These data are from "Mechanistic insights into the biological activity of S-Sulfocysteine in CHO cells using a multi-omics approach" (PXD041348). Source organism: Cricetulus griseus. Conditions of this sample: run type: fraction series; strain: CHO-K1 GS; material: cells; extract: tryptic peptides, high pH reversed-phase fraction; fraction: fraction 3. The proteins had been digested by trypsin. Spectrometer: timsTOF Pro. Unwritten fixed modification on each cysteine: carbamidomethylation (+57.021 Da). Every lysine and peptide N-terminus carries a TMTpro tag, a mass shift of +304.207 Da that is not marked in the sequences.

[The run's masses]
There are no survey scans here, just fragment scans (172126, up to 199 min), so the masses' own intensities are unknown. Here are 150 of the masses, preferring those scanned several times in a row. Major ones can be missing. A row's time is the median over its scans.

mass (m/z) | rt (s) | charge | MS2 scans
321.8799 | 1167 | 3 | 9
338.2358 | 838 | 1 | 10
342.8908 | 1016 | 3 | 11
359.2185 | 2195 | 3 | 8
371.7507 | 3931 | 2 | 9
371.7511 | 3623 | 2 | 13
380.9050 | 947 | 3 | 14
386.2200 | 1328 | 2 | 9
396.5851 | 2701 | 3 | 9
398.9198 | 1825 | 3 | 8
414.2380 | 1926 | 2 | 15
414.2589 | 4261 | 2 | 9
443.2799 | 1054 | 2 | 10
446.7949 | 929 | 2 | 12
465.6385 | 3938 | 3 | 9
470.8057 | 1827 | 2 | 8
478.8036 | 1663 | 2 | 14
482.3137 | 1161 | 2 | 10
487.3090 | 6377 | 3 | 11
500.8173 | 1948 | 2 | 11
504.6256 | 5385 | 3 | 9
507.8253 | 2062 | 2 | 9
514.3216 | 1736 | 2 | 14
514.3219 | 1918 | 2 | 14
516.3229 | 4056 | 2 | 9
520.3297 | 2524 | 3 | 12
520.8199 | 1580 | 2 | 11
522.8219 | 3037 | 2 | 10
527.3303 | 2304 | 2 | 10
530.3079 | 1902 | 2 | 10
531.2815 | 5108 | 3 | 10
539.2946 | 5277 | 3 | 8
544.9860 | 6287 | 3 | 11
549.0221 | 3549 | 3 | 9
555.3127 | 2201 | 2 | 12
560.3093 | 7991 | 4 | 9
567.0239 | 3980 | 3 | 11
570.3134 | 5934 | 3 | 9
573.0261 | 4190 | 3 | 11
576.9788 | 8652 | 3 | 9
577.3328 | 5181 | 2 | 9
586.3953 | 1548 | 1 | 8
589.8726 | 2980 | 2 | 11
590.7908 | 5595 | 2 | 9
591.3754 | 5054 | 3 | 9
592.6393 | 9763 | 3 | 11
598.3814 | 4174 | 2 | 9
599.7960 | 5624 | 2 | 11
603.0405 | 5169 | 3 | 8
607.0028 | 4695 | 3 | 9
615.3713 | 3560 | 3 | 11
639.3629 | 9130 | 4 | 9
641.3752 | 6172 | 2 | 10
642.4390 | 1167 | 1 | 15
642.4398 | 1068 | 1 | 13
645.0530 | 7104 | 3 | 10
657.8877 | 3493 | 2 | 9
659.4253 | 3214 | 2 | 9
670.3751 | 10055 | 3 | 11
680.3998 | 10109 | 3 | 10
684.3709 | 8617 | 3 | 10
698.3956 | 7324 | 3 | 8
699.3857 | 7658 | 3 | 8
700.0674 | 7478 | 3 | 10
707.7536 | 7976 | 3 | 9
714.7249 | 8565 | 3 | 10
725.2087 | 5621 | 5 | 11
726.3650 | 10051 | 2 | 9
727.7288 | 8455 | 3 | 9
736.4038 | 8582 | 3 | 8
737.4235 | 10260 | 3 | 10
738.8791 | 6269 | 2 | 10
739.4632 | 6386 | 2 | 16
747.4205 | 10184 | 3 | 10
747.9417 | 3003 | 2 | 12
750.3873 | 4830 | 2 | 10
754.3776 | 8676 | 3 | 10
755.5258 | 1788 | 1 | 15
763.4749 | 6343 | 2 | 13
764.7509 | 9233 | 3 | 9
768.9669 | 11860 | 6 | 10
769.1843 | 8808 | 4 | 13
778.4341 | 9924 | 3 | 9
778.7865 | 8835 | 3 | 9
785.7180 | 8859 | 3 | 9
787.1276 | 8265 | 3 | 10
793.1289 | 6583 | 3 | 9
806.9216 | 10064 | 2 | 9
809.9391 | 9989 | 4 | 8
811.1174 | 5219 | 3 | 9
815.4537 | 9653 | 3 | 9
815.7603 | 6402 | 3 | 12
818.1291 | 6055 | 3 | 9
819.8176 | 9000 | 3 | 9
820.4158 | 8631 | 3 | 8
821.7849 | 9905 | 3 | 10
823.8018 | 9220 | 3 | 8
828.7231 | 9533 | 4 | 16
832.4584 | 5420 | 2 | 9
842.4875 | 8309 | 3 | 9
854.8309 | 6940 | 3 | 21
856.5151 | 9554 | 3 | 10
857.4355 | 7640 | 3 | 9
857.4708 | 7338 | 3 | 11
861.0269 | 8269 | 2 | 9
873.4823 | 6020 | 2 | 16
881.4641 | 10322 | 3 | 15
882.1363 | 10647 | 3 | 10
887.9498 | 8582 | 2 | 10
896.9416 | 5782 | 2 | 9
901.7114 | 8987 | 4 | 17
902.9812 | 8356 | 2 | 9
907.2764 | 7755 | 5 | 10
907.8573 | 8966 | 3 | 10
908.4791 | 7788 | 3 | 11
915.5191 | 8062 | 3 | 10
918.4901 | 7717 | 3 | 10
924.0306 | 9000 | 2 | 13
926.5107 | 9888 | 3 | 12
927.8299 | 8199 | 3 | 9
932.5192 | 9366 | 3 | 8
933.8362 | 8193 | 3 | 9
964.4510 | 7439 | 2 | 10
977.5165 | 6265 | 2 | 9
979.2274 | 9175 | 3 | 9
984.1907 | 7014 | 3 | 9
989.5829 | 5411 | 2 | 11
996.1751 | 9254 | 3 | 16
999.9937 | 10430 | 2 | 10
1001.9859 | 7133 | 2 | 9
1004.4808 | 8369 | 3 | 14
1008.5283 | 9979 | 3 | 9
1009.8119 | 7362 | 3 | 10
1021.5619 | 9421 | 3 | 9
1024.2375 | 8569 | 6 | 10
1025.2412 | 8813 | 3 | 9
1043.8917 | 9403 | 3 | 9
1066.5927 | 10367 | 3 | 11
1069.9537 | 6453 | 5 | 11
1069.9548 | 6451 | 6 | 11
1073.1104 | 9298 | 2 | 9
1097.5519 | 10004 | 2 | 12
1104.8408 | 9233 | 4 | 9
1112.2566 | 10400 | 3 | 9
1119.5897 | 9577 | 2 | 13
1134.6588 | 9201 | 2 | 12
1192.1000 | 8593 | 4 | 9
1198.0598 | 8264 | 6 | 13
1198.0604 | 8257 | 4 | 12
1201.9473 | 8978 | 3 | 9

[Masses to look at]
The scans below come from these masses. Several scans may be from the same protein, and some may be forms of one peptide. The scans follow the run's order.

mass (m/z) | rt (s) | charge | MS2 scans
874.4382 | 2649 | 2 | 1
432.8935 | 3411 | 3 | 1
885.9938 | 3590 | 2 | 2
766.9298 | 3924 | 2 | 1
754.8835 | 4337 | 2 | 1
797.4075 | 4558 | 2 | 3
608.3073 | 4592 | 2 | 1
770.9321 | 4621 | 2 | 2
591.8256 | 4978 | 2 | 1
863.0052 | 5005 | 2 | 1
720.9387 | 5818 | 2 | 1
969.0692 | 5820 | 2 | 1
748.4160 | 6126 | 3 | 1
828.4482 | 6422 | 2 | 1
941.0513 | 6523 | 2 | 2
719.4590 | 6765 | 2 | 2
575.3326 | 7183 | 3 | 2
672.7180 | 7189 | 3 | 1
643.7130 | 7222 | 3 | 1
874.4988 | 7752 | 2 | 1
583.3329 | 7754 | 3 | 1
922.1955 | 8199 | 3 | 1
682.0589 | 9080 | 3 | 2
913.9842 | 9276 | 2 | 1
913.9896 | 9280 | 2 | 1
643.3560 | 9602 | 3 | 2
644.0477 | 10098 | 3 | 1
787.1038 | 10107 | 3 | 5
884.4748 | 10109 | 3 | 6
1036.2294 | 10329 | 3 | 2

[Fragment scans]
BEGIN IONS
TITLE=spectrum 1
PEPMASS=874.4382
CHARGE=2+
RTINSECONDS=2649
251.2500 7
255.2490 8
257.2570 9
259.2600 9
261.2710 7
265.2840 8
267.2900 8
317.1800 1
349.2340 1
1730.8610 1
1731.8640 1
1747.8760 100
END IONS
Fragment matches: 1747.88 precursor
Shortlist:
  QQQQQSGGWGSPR, 60%
Source protein: Leucine-rich repeat and calponin homology domain-containing protein 4 (Lrch4, A0A3L7HPC6), if the peptide is right

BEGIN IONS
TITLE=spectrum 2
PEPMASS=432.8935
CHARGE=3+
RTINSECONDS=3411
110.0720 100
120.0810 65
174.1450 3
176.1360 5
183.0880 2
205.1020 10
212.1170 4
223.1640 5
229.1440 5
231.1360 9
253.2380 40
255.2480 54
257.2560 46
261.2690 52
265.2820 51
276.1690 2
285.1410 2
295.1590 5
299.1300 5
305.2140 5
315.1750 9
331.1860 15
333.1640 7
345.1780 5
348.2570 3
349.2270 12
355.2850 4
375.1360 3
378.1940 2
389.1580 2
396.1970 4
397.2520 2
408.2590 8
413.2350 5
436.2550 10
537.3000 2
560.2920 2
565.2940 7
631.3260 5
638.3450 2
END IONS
Fragment matches: 110.07 H immonium, 120.08 F immonium, 276.17 y2, 305.21 whole tag, 396.20 y3-NH3, 408.26 a1, 436.26 b1, 537.30 a2, 560.29 y4, 565.29 b2, 631.33 y5, 638.35 a3
Shortlist:
  METAFHTR, 95%
Source protein: Neurolysin, mitochondrial (Nln, G3H4M6)

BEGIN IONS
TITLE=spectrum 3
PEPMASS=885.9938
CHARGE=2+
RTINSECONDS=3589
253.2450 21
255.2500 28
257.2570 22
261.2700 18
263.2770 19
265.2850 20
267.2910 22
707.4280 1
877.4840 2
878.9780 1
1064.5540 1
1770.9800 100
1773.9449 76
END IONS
Fragment matches: 707.43 y3, 877.48 precursor-NH3²⁺, 1064.55 b8, 1770.98 precursor
Shortlist:
  SLASAQSDQQK, 60%
Source protein: GPN-loop GTPase (Gpn1, G3GW97), if the peptide is right

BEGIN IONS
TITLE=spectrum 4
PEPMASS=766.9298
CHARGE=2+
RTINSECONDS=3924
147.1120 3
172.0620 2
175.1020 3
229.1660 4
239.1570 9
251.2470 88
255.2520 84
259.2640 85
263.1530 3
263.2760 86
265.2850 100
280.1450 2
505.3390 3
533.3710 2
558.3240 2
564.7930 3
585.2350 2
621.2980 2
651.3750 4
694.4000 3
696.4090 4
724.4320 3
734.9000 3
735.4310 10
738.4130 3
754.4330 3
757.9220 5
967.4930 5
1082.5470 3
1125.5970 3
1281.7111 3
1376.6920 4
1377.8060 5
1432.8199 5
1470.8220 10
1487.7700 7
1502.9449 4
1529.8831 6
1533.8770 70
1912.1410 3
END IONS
Fragment matches: 651.38 b3, 694.40 y3, 757.92 precursor-H2O²⁺, 1082.55 b7
Shortlist:
  FAQTSENK, 90%
Source protein: RING finger and SPRY domain-containing protein 1 (Rspry1, G3HIK8)

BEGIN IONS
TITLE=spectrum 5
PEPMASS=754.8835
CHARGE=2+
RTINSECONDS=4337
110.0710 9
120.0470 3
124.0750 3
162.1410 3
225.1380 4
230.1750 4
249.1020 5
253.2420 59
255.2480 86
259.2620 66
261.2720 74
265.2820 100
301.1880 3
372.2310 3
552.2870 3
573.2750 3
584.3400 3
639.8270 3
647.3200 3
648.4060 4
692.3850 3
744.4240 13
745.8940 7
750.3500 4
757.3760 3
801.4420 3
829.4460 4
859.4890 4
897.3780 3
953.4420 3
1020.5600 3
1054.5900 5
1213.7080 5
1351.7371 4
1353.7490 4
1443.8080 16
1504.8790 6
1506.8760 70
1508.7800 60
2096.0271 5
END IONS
Fragment matches: nothing assigned
Shortlist: no reliable match

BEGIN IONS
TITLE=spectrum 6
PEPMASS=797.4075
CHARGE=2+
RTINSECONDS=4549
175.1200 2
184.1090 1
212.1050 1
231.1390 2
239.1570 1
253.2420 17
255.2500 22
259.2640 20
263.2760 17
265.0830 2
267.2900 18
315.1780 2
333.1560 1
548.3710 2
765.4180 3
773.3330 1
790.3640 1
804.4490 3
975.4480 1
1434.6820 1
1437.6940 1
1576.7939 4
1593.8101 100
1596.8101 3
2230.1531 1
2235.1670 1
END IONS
Fragment matches: 175.12 y1, 773.33 y6-NH3, 790.36 y6, 804.45 b5, 975.45 y8, 1593.81 precursor
Shortlist:
  NLSGQPNFPCR, 90%
Source protein: Transmembrane 9 superfamily member (Tm9sf3, A0A8C2MUU4)

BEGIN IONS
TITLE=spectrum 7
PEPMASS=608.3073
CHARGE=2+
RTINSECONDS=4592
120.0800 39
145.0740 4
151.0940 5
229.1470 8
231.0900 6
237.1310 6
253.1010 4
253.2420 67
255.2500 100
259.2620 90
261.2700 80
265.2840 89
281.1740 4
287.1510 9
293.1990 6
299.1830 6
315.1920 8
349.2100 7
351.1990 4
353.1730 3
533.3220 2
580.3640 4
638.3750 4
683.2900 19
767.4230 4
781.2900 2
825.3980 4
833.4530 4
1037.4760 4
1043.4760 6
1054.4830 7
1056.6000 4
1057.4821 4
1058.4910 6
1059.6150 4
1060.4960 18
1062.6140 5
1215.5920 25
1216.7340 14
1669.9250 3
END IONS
Fragment matches: 120.08 F immonium, 533.32 b2, 683.29 y5, 767.42 b4, 781.29 y6-NH3
Shortlist:
  LDFSCNR, 85%
Source protein: Leucine-rich repeat and calponin homology domain-containing protein 4 (Lrch4, A0A3L7HPC6)

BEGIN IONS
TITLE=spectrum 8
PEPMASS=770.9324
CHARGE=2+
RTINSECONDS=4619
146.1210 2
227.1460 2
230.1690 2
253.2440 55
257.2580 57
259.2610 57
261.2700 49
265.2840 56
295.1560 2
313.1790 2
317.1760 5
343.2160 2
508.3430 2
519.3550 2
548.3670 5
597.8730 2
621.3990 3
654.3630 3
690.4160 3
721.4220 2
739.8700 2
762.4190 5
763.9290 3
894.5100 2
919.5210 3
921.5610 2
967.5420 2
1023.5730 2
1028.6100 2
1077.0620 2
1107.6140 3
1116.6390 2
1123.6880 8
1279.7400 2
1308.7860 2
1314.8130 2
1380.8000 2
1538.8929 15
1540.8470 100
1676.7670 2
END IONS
Fragment matches: nothing assigned
Shortlist: no confident match

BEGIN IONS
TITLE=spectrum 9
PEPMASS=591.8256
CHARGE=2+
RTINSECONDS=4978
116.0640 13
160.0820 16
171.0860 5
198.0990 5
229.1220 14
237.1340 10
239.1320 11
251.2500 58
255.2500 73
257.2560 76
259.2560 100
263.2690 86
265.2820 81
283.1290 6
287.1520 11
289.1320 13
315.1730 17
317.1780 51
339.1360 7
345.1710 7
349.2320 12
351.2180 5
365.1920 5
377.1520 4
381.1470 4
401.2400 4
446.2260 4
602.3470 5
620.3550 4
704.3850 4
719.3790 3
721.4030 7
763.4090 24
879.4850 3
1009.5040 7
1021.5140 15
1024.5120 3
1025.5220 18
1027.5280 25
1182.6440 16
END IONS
Fragment matches: 602.35 b3-H2O, 620.36 b3, 721.40 b4, 763.41 y6, 1182.64 precursor
Shortlist:
  DLSTWTR, 90%
Source protein: Beta-2-syntrophin (A0A8C2MIW2)

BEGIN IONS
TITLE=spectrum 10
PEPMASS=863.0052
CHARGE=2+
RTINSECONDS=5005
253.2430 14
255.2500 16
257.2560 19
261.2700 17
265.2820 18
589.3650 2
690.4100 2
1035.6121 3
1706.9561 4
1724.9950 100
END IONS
Fragment matches: 589.37 b3, 690.41 b4, 1035.61 y7, 1725.00 precursor
Shortlist:
  QGVTPTELSGK, 60%
Source protein: Tectonin beta-propeller repeat-containing protein 1 (Tecpr1, A0A9J7FWV9), if the peptide is right

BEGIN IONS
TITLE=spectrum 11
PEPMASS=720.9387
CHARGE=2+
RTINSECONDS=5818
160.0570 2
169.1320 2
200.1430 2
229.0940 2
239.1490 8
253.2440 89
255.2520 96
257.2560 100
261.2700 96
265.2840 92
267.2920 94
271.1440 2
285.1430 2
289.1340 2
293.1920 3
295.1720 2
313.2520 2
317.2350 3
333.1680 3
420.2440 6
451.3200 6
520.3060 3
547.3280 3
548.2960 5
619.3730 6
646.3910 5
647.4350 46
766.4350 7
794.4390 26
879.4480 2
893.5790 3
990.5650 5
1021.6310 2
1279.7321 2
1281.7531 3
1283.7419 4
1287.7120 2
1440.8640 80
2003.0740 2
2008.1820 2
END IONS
Fragment matches: 420.24 b1, 451.32 y1, 520.31 a2, 548.30 b2, 619.37 a3, 647.44 y3, 794.44 b4, 893.58 y5, 990.57 b6, 1021.63 y6, 1440.86 precursor
Shortlist:
  DQVFPVK, 90%
Source protein: Anthrax toxin receptor (Antxr2, A0A061IJ36)

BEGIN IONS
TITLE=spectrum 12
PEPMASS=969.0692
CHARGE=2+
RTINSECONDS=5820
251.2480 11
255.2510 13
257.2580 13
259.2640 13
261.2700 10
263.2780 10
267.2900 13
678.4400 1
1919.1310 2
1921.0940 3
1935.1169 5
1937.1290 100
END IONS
Fragment matches: 678.44 y4, 1937.13 precursor
Shortlist:
  LANEQIQSAGGLK, 60%
Source protein: Anthrax toxin receptor (Antxr2, A0A061IJ36), if the peptide is right

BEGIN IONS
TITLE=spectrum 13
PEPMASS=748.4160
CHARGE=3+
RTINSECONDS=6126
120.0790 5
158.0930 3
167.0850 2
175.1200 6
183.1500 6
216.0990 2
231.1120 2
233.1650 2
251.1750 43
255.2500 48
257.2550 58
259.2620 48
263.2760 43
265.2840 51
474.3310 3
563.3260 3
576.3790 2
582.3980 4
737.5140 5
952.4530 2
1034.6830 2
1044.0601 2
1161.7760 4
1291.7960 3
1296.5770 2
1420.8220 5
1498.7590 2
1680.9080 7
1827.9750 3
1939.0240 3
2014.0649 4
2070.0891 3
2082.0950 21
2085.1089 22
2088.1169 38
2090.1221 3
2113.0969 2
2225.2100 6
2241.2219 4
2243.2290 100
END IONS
Fragment matches: 120.08 F immonium, 158.09 y1-NH3, 175.12 y1, 474.33 b3²⁺, 563.33 y4, 737.51 b1, 952.45 y7, 1034.68 b4, 1291.80 b6, 1296.58 y10, 1420.82 b7, 1680.91 b9, 1827.98 b10, 2243.23 precursor
Shortlist:
  KPISQEEMEFIQR, 90%
Source protein: 28S ribosomal protein S36, mitochondrial (Kgd4, A0A8C2MFV4)

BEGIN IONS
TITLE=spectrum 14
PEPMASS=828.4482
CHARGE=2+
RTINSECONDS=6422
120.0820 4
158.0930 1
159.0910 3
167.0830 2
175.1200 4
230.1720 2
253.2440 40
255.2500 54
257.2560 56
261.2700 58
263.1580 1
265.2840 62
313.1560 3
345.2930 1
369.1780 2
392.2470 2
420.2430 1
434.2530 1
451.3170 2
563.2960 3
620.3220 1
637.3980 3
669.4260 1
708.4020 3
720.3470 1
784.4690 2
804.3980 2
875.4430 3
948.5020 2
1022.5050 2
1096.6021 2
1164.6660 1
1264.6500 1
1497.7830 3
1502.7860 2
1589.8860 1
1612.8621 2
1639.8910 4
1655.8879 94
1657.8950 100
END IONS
Fragment matches: 120.08 F immonium, 158.09 y1-NH3, 175.12 y1, 392.25 b1, 708.40 y6, 948.50 b7, 1264.65 y12, 1655.89 precursor
Shortlist:
  SPSLGSDLTFATR, 90%
Source protein: Beta-2-syntrophin (A0A8C2MIW2)

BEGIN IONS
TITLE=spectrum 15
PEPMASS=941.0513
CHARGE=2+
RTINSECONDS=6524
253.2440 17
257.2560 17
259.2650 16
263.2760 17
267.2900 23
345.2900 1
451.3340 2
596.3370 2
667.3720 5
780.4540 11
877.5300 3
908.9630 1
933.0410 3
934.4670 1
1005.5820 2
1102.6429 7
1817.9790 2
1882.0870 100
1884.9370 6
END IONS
Fragment matches: nothing assigned
Shortlist: none found

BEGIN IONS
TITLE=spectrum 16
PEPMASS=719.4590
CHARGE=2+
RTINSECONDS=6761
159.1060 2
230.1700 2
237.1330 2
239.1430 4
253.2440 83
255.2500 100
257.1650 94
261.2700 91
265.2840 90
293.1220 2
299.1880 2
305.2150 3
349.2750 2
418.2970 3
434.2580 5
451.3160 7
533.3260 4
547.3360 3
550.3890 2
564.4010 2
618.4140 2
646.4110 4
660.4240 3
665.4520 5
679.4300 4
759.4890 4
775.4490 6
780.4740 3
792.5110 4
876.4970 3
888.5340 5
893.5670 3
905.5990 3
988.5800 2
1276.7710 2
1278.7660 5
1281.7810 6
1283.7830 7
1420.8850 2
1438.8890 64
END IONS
Fragment matches: 305.22 whole tag, 434.26 b1, 451.32 y1, 533.33 b2, 550.39 y2, 618.41 a3, 646.41 b3, 679.43 y3, 759.49 b4, 792.51 y4, 888.53 b5, 905.60 y5
Shortlist:
  EVLLEVK, 90%
Source protein: Beta-2-syntrophin (A0A8C2MIW2)

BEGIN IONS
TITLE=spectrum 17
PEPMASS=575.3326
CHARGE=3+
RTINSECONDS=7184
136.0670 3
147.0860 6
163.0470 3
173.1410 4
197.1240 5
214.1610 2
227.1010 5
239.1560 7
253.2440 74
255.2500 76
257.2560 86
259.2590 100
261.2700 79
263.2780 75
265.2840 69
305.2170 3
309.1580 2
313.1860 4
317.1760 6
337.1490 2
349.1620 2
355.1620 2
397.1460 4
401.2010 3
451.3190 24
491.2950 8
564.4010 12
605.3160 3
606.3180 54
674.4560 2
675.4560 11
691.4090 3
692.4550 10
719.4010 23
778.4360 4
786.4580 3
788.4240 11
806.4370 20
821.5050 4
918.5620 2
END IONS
Fragment matches: 337.15 PEQ-H2O internal, 355.16 PEQ internal, 451.32 y1, 491.30 b1, 564.40 y2, 606.32 b2, 691.41 a3, 692.46 y3, 719.40 b3, 778.44 a4, 788.42 b4-H2O, 806.44 b4, 821.51 y4, 918.56 y5
Shortlist:
  WDLSPEQIK, 99%
Source protein: Neurolysin, mitochondrial (Nln, G3H4M6)

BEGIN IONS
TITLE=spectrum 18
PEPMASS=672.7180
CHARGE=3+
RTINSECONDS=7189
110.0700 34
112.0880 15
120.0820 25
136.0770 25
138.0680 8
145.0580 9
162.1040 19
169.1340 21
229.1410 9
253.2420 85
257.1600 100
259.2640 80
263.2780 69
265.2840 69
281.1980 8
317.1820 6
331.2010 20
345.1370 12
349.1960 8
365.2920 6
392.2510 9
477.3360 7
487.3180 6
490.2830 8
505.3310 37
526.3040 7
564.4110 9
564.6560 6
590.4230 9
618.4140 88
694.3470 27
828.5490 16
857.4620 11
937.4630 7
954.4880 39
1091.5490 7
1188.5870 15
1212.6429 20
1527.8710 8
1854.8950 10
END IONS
Fragment matches: 110.07 H immonium, 112.09 R-NH3 immonium, 392.25 b1, 477.34 a2, 487.32 b2-H2O, 505.33 b2, 590.42 a3, 618.41 b3, 694.35 PVRPED internal, 828.55 b5, 937.46 y8-NH3, 954.49 y8, 1091.55 y9, 1188.59 y10
Shortlist:
  SIIPLPHPVRPEDIE, 90%
Source protein: N-alpha-acetyltransferase 20 (A0A8C2L8B9)

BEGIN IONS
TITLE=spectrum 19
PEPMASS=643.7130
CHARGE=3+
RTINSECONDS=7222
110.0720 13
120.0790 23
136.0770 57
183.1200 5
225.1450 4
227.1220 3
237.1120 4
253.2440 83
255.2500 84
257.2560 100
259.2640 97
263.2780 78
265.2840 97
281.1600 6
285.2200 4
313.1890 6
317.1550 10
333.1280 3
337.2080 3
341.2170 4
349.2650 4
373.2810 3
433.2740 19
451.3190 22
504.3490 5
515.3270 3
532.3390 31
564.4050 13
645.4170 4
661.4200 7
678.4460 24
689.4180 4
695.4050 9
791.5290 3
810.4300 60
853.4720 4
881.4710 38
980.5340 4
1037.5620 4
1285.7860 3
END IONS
Fragment matches: 136.08 Y immonium, 341.22 INL internal, 433.27 b1, 451.32 y1, 504.35 a2, 532.34 b2, 564.41 y2, 661.42 y3-NH3, 678.45 y3, 695.41 b3, 791.53 y4, 810.43 b4, 853.47 a5, 881.47 b5, 980.53 b6, 1037.56 b7
Shortlist:
  QVYDAVGTINLK, 99%
Source protein: Neurolysin, mitochondrial (Nln, G3H4M6)

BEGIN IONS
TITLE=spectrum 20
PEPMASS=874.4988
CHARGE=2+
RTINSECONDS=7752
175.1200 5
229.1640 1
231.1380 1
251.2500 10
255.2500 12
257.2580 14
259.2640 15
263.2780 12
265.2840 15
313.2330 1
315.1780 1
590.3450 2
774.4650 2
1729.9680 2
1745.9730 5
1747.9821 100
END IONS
Fragment matches: 175.12 y1, 590.35 b3, 774.47 b5, 1747.98 precursor
Shortlist:
  LGDAILSVNGTDLR, 60%
Source protein: Beta-2-syntrophin (A0A8C2MIW2), if the peptide is right

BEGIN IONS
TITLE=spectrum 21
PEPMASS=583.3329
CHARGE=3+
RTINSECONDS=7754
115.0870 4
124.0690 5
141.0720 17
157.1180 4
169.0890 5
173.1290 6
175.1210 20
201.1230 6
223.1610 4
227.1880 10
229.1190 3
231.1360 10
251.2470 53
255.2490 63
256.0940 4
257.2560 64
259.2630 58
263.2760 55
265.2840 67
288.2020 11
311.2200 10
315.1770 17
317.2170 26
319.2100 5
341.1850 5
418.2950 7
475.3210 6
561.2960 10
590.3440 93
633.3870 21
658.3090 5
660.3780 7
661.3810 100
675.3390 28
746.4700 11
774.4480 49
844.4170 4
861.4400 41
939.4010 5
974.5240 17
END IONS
Fragment matches: 175.12 y1, 288.20 y2, 418.30 b1, 475.32 b2, 561.30 y5, 590.34 b3, 633.39 a4, 658.31 y6-NH3, 661.38 b4, 675.34 y6, 844.42 y8-NH3, 861.44 y8, 974.52 y9
Shortlist:
  LGDAILSVNGTDLR, 99%
Source protein: Beta-2-syntrophin (A0A8C2MIW2)

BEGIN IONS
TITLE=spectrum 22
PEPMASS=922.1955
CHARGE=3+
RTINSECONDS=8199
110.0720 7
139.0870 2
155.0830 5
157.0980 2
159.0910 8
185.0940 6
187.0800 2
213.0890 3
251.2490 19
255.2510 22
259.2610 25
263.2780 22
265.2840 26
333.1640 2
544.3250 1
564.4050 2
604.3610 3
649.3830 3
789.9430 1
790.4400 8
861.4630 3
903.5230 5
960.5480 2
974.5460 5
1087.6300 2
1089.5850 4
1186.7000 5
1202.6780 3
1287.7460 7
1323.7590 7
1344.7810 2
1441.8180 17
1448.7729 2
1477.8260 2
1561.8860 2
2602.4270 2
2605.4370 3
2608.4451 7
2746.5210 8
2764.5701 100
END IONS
Fragment matches: 110.07 H immonium, 564.41 y2, 649.38 b4, 789.94 y12²⁺, 861.46 b6, 974.55 b7, 1087.63 b8, 1186.70 b9, 1287.75 y9, 1323.76 b10, 1441.82 y11, 1477.83 b12, 2764.57 precursor
Shortlist:
  GSISPDLLVHPGPPDTAEILK, 90%
Source protein: 28S ribosomal protein S36, mitochondrial (Kgd4, A0A8C2MFV4)

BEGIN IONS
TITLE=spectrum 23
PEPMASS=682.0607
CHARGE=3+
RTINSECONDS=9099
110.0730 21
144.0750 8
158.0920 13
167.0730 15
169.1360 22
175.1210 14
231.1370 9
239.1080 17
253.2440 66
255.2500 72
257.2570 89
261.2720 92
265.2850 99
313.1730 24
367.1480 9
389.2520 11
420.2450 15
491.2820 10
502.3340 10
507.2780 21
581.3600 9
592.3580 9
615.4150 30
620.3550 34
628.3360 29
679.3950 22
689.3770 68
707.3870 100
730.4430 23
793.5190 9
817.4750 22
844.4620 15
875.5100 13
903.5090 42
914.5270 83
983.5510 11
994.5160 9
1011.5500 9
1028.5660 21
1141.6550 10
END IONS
Fragment matches: 158.09 y1-NH3, 175.12 y1, 389.25 y3, 420.25 b1, 502.33 y4, 592.36 a3, 615.42 y5, 620.36 b3, 679.40 a4, 689.38 b4-H2O, 707.39 b4, 730.44 y6, 817.48 y7, 875.51 a6, 903.51 b6, 914.53 y8, 1011.55 y9-NH3, 1028.57 y9, 1141.66 y10
Shortlist:
  DSLSPVLNPSDLILTR, 99%
Source protein: GPN-loop GTPase (Gpn1, G3GW97)

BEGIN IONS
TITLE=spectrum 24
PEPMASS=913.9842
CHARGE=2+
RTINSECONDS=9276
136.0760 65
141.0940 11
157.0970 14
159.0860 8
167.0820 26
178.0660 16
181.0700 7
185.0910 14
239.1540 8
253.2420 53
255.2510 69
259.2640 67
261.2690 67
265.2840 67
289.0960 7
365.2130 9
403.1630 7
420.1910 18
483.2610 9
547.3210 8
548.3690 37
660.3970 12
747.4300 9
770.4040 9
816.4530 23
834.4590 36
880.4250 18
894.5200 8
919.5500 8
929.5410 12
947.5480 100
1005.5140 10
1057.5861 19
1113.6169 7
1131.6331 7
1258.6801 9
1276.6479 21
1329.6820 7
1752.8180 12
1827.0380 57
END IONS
Fragment matches: 136.08 Y immonium, 403.16 y3-NH3, 420.19 y3, 547.32 b2, 660.40 b3, 747.43 b4, 816.45 b5-H2O, 834.46 b5, 880.43 y7, 919.55 a6, 929.54 b6-H2O, 947.55 b6, 1113.62 b8-H2O, 1131.63 b8
Shortlist:
  NQLSSLPSYICQL, 99%
Source protein: Leucine-rich repeat and calponin homology domain-containing protein 4 (Lrch4, A0A3L7HPC6)

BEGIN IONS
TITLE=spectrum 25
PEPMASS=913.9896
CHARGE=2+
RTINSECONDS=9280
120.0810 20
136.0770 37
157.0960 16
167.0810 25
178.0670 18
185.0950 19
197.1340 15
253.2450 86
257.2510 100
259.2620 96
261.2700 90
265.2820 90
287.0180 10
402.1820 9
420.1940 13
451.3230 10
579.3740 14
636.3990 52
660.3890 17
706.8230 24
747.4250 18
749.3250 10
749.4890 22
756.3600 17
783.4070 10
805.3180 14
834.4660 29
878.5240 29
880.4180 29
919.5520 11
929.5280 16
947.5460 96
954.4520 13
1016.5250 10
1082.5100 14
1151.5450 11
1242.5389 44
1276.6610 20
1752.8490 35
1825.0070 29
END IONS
The same precursor as scan 24 and at about the same time. The peaks in common include that scan's b3, b4, b5, b6, y3 and y7.
Fragment matches: 136.08 Y immonium, 402.18 y3-H2O, 420.19 y3, 660.39 b3, 747.43 b4, 749.33 PSYICQ internal, 834.47 b5, 880.42 y7, 919.55 a6, 929.53 b6-H2O, 947.55 b6, 1276.66 b9-H2O
Shortlist:
  NQLSSLPSYICQL, 65%
Source protein: Leucine-rich repeat and calponin homology domain-containing protein 4 (Lrch4, A0A3L7HPC6), if the peptide is right

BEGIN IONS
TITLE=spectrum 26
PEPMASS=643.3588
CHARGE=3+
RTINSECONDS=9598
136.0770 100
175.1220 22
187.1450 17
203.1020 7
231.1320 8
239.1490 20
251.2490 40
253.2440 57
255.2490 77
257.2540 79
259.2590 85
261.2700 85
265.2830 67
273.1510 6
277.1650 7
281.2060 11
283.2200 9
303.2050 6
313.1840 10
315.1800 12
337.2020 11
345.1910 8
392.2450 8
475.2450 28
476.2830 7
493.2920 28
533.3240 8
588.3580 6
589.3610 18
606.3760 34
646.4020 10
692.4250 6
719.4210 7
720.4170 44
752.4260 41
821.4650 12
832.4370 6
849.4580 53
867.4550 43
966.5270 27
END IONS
Fragment matches: 136.08 Y immonium, 392.25 b1, 475.25 y8-NH3²⁺, 476.28 y4, 493.29 b2, 588.36 b3-H2O, 589.36 y5, 606.38 b3, 692.43 a4, 720.42 b4, 752.43 y6, 821.47 a5, 832.44 b5-NH3, 849.46 b5, 867.46 y7, 966.53 y8
Shortlist:
  STLNELVDYITISR, 99%
Source protein: Serine/threonine-protein phosphatase 2A 56 kDa regulatory subunit (Ppp2r5e, G3H4Y5)

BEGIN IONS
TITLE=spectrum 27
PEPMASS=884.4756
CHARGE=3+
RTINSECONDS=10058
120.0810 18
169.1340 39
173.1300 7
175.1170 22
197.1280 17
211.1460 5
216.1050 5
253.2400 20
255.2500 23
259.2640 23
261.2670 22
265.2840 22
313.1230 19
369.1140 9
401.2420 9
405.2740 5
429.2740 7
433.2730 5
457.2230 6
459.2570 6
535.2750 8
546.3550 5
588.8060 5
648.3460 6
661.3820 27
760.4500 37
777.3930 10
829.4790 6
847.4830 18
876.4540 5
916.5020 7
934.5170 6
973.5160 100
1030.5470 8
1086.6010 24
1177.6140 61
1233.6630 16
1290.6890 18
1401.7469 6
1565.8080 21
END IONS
Fragment matches: 120.08 F immonium, 169.13 PV-CO internal, 175.12 y1, 197.13 PV internal, 211.15 LP internal, 405.27 a1, 433.27 b1, 546.36 b2, 648.35 y5, 661.38 b3, 760.45 b4, 777.39 y6, 829.48 b5-H2O, 847.48 b5, 876.45 y7, 916.50 b6-H2O, 934.52 b6, 973.52 y8, 1030.55 b7-H2O, 1086.60 y9, 1177.61 b8, 1233.66 y10, 1290.69 b9, 1565.81 b11
Shortlist:
  QLDVSSNELQFLPVELCSLR, 99%
Source protein: Leucine-rich repeat and calponin homology domain-containing protein 4 (Lrch4, A0A3L7HPC6)

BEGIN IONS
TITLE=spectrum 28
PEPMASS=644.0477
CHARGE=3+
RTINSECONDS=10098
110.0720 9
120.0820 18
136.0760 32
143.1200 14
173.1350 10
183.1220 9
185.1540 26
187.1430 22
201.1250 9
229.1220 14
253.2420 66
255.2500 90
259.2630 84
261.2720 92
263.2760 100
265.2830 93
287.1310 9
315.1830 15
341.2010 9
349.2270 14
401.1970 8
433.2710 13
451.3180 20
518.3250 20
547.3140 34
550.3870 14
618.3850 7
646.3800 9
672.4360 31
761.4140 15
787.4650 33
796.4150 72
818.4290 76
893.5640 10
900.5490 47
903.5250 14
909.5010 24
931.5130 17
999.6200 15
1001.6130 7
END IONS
Fragment matches: 433.27 b1, 547.31 b2, 618.39 a3, 646.38 b3, 672.44 y6, 761.41 b4, 787.47 y7, 818.43 b5, 900.55 y8, 931.51 b6, 999.62 y9
Shortlist:
  QNVDGLVLDTLAVIR, 99%
Source protein: RING finger and SPRY domain-containing protein 1 (Rspry1, G3HIK8)

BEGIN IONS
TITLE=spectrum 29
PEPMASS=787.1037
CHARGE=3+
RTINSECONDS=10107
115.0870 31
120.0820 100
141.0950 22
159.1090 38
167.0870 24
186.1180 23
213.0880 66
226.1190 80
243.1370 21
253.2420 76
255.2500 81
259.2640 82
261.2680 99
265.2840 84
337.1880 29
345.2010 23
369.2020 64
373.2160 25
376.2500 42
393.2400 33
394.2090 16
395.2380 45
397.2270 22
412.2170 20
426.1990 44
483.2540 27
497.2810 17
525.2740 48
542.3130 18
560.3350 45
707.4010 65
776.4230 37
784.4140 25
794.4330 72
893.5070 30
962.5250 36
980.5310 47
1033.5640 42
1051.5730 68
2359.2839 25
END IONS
Fragment matches: nothing assigned
Shortlist: no confident match

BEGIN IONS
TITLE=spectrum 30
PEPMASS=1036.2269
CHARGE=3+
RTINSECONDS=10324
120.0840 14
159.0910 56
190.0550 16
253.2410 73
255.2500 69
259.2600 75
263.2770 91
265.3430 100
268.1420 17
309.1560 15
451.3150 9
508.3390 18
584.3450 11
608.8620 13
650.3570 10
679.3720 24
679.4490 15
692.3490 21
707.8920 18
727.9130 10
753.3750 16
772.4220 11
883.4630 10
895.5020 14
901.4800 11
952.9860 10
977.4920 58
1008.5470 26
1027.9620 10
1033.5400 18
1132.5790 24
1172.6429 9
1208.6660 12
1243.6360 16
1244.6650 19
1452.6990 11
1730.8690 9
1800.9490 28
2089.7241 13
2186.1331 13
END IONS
Fragment matches: nothing assigned
Shortlist: not identified

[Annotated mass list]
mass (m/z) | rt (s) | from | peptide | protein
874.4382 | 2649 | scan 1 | QQQQQSGGWGSPR (uncertain) | Lrch4, if the peptide is right
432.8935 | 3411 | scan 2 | METAFHTR | Nln
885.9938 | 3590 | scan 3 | SLASAQSDQQK (uncertain) | Gpn1, if the peptide is right
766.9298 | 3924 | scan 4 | FAQTSENK | Rspry1
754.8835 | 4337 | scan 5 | no label | -
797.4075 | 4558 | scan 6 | NLSGQPNFPCR | Tm9sf3
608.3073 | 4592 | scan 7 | LDFSCNR | Lrch4
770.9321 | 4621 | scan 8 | no label | -
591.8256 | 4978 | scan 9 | DLSTWTR | Beta-2-syntrophin (A0A8C2MIW2)
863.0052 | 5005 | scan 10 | QGVTPTELSGK (uncertain) | Tecpr1, if the peptide is right
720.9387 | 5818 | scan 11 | DQVFPVK | Antxr2
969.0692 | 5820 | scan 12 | LANEQIQSAGGLK (uncertain) | Antxr2, if the peptide is right
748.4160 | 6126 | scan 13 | KPISQEEMEFIQR | Kgd4
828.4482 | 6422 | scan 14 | SPSLGSDLTFATR | Beta-2-syntrophin (A0A8C2MIW2)
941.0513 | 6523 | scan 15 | no label | -
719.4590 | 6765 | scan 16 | EVLLEVK | Beta-2-syntrophin (A0A8C2MIW2)
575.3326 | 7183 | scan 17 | WDLSPEQIK | Nln
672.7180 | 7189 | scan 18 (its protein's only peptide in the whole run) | SIIPLPHPVRPEDIE | N-alpha-acetyltransferase 20 (A0A8C2L8B9) (rests on one peptide)
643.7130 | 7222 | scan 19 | QVYDAVGTINLK | Nln
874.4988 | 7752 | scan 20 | LGDAILSVNGTDLR (uncertain) | Beta-2-syntrophin (A0A8C2MIW2), if the peptide is right
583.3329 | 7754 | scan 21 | LGDAILSVNGTDLR | Beta-2-syntrophin (A0A8C2MIW2)
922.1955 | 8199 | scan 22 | GSISPDLLVHPGPPDTAEILK | Kgd4
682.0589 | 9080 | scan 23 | DSLSPVLNPSDLILTR | Gpn1
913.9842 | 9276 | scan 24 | NQLSSLPSYICQL | Lrch4
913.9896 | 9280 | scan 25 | NQLSSLPSYICQL (uncertain) | Lrch4, if the peptide is right
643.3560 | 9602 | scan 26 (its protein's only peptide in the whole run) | STLNELVDYITISR | Ppp2r5e (rests on one peptide)
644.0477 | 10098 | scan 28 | QNVDGLVLDTLAVIR | Rspry1
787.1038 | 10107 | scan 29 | no label | -
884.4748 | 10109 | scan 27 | QLDVSSNELQFLPVELCSLR | Lrch4
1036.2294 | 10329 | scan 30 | no label | -

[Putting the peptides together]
- Scans 2, 17 and 19: 3 peptides of Neurolysin, mitochondrial (Nln, G3H4M6). These scans cover residues 50-58, 70-81 and 264-271 of its 704 residues.
- Scans 4 and 28: 2 peptides of RING finger and SPRY domain-containing protein 1 (Rspry1, G3HIK8). These scans cover residues 98-112 and 253-260 of its 576 residues.
- Scans 7, 24 and 27: 3 peptides of Leucine-rich repeat and calponin homology domain-containing protein 4 (Lrch4, A0A3L7HPC6). These scans cover residues 124-136, 163-182 and 209-215 of its 682 residues. Scans 1 and 25 may belong here too.
- Scans 9, 14, 16 and 21: 4 peptides of Beta-2-syntrophin (A0A8C2MIW2). These scans cover residues 151-164, 181-187, 385-397 and 416-422 of its 532 residues. Scan 20 may belong here too.
- Scans 13 and 22: 2 peptides of 28S ribosomal protein S36, mitochondrial (Kgd4, A0A8C2MFV4). These scans cover residues 58-78 and 87-99 of its 103 residues.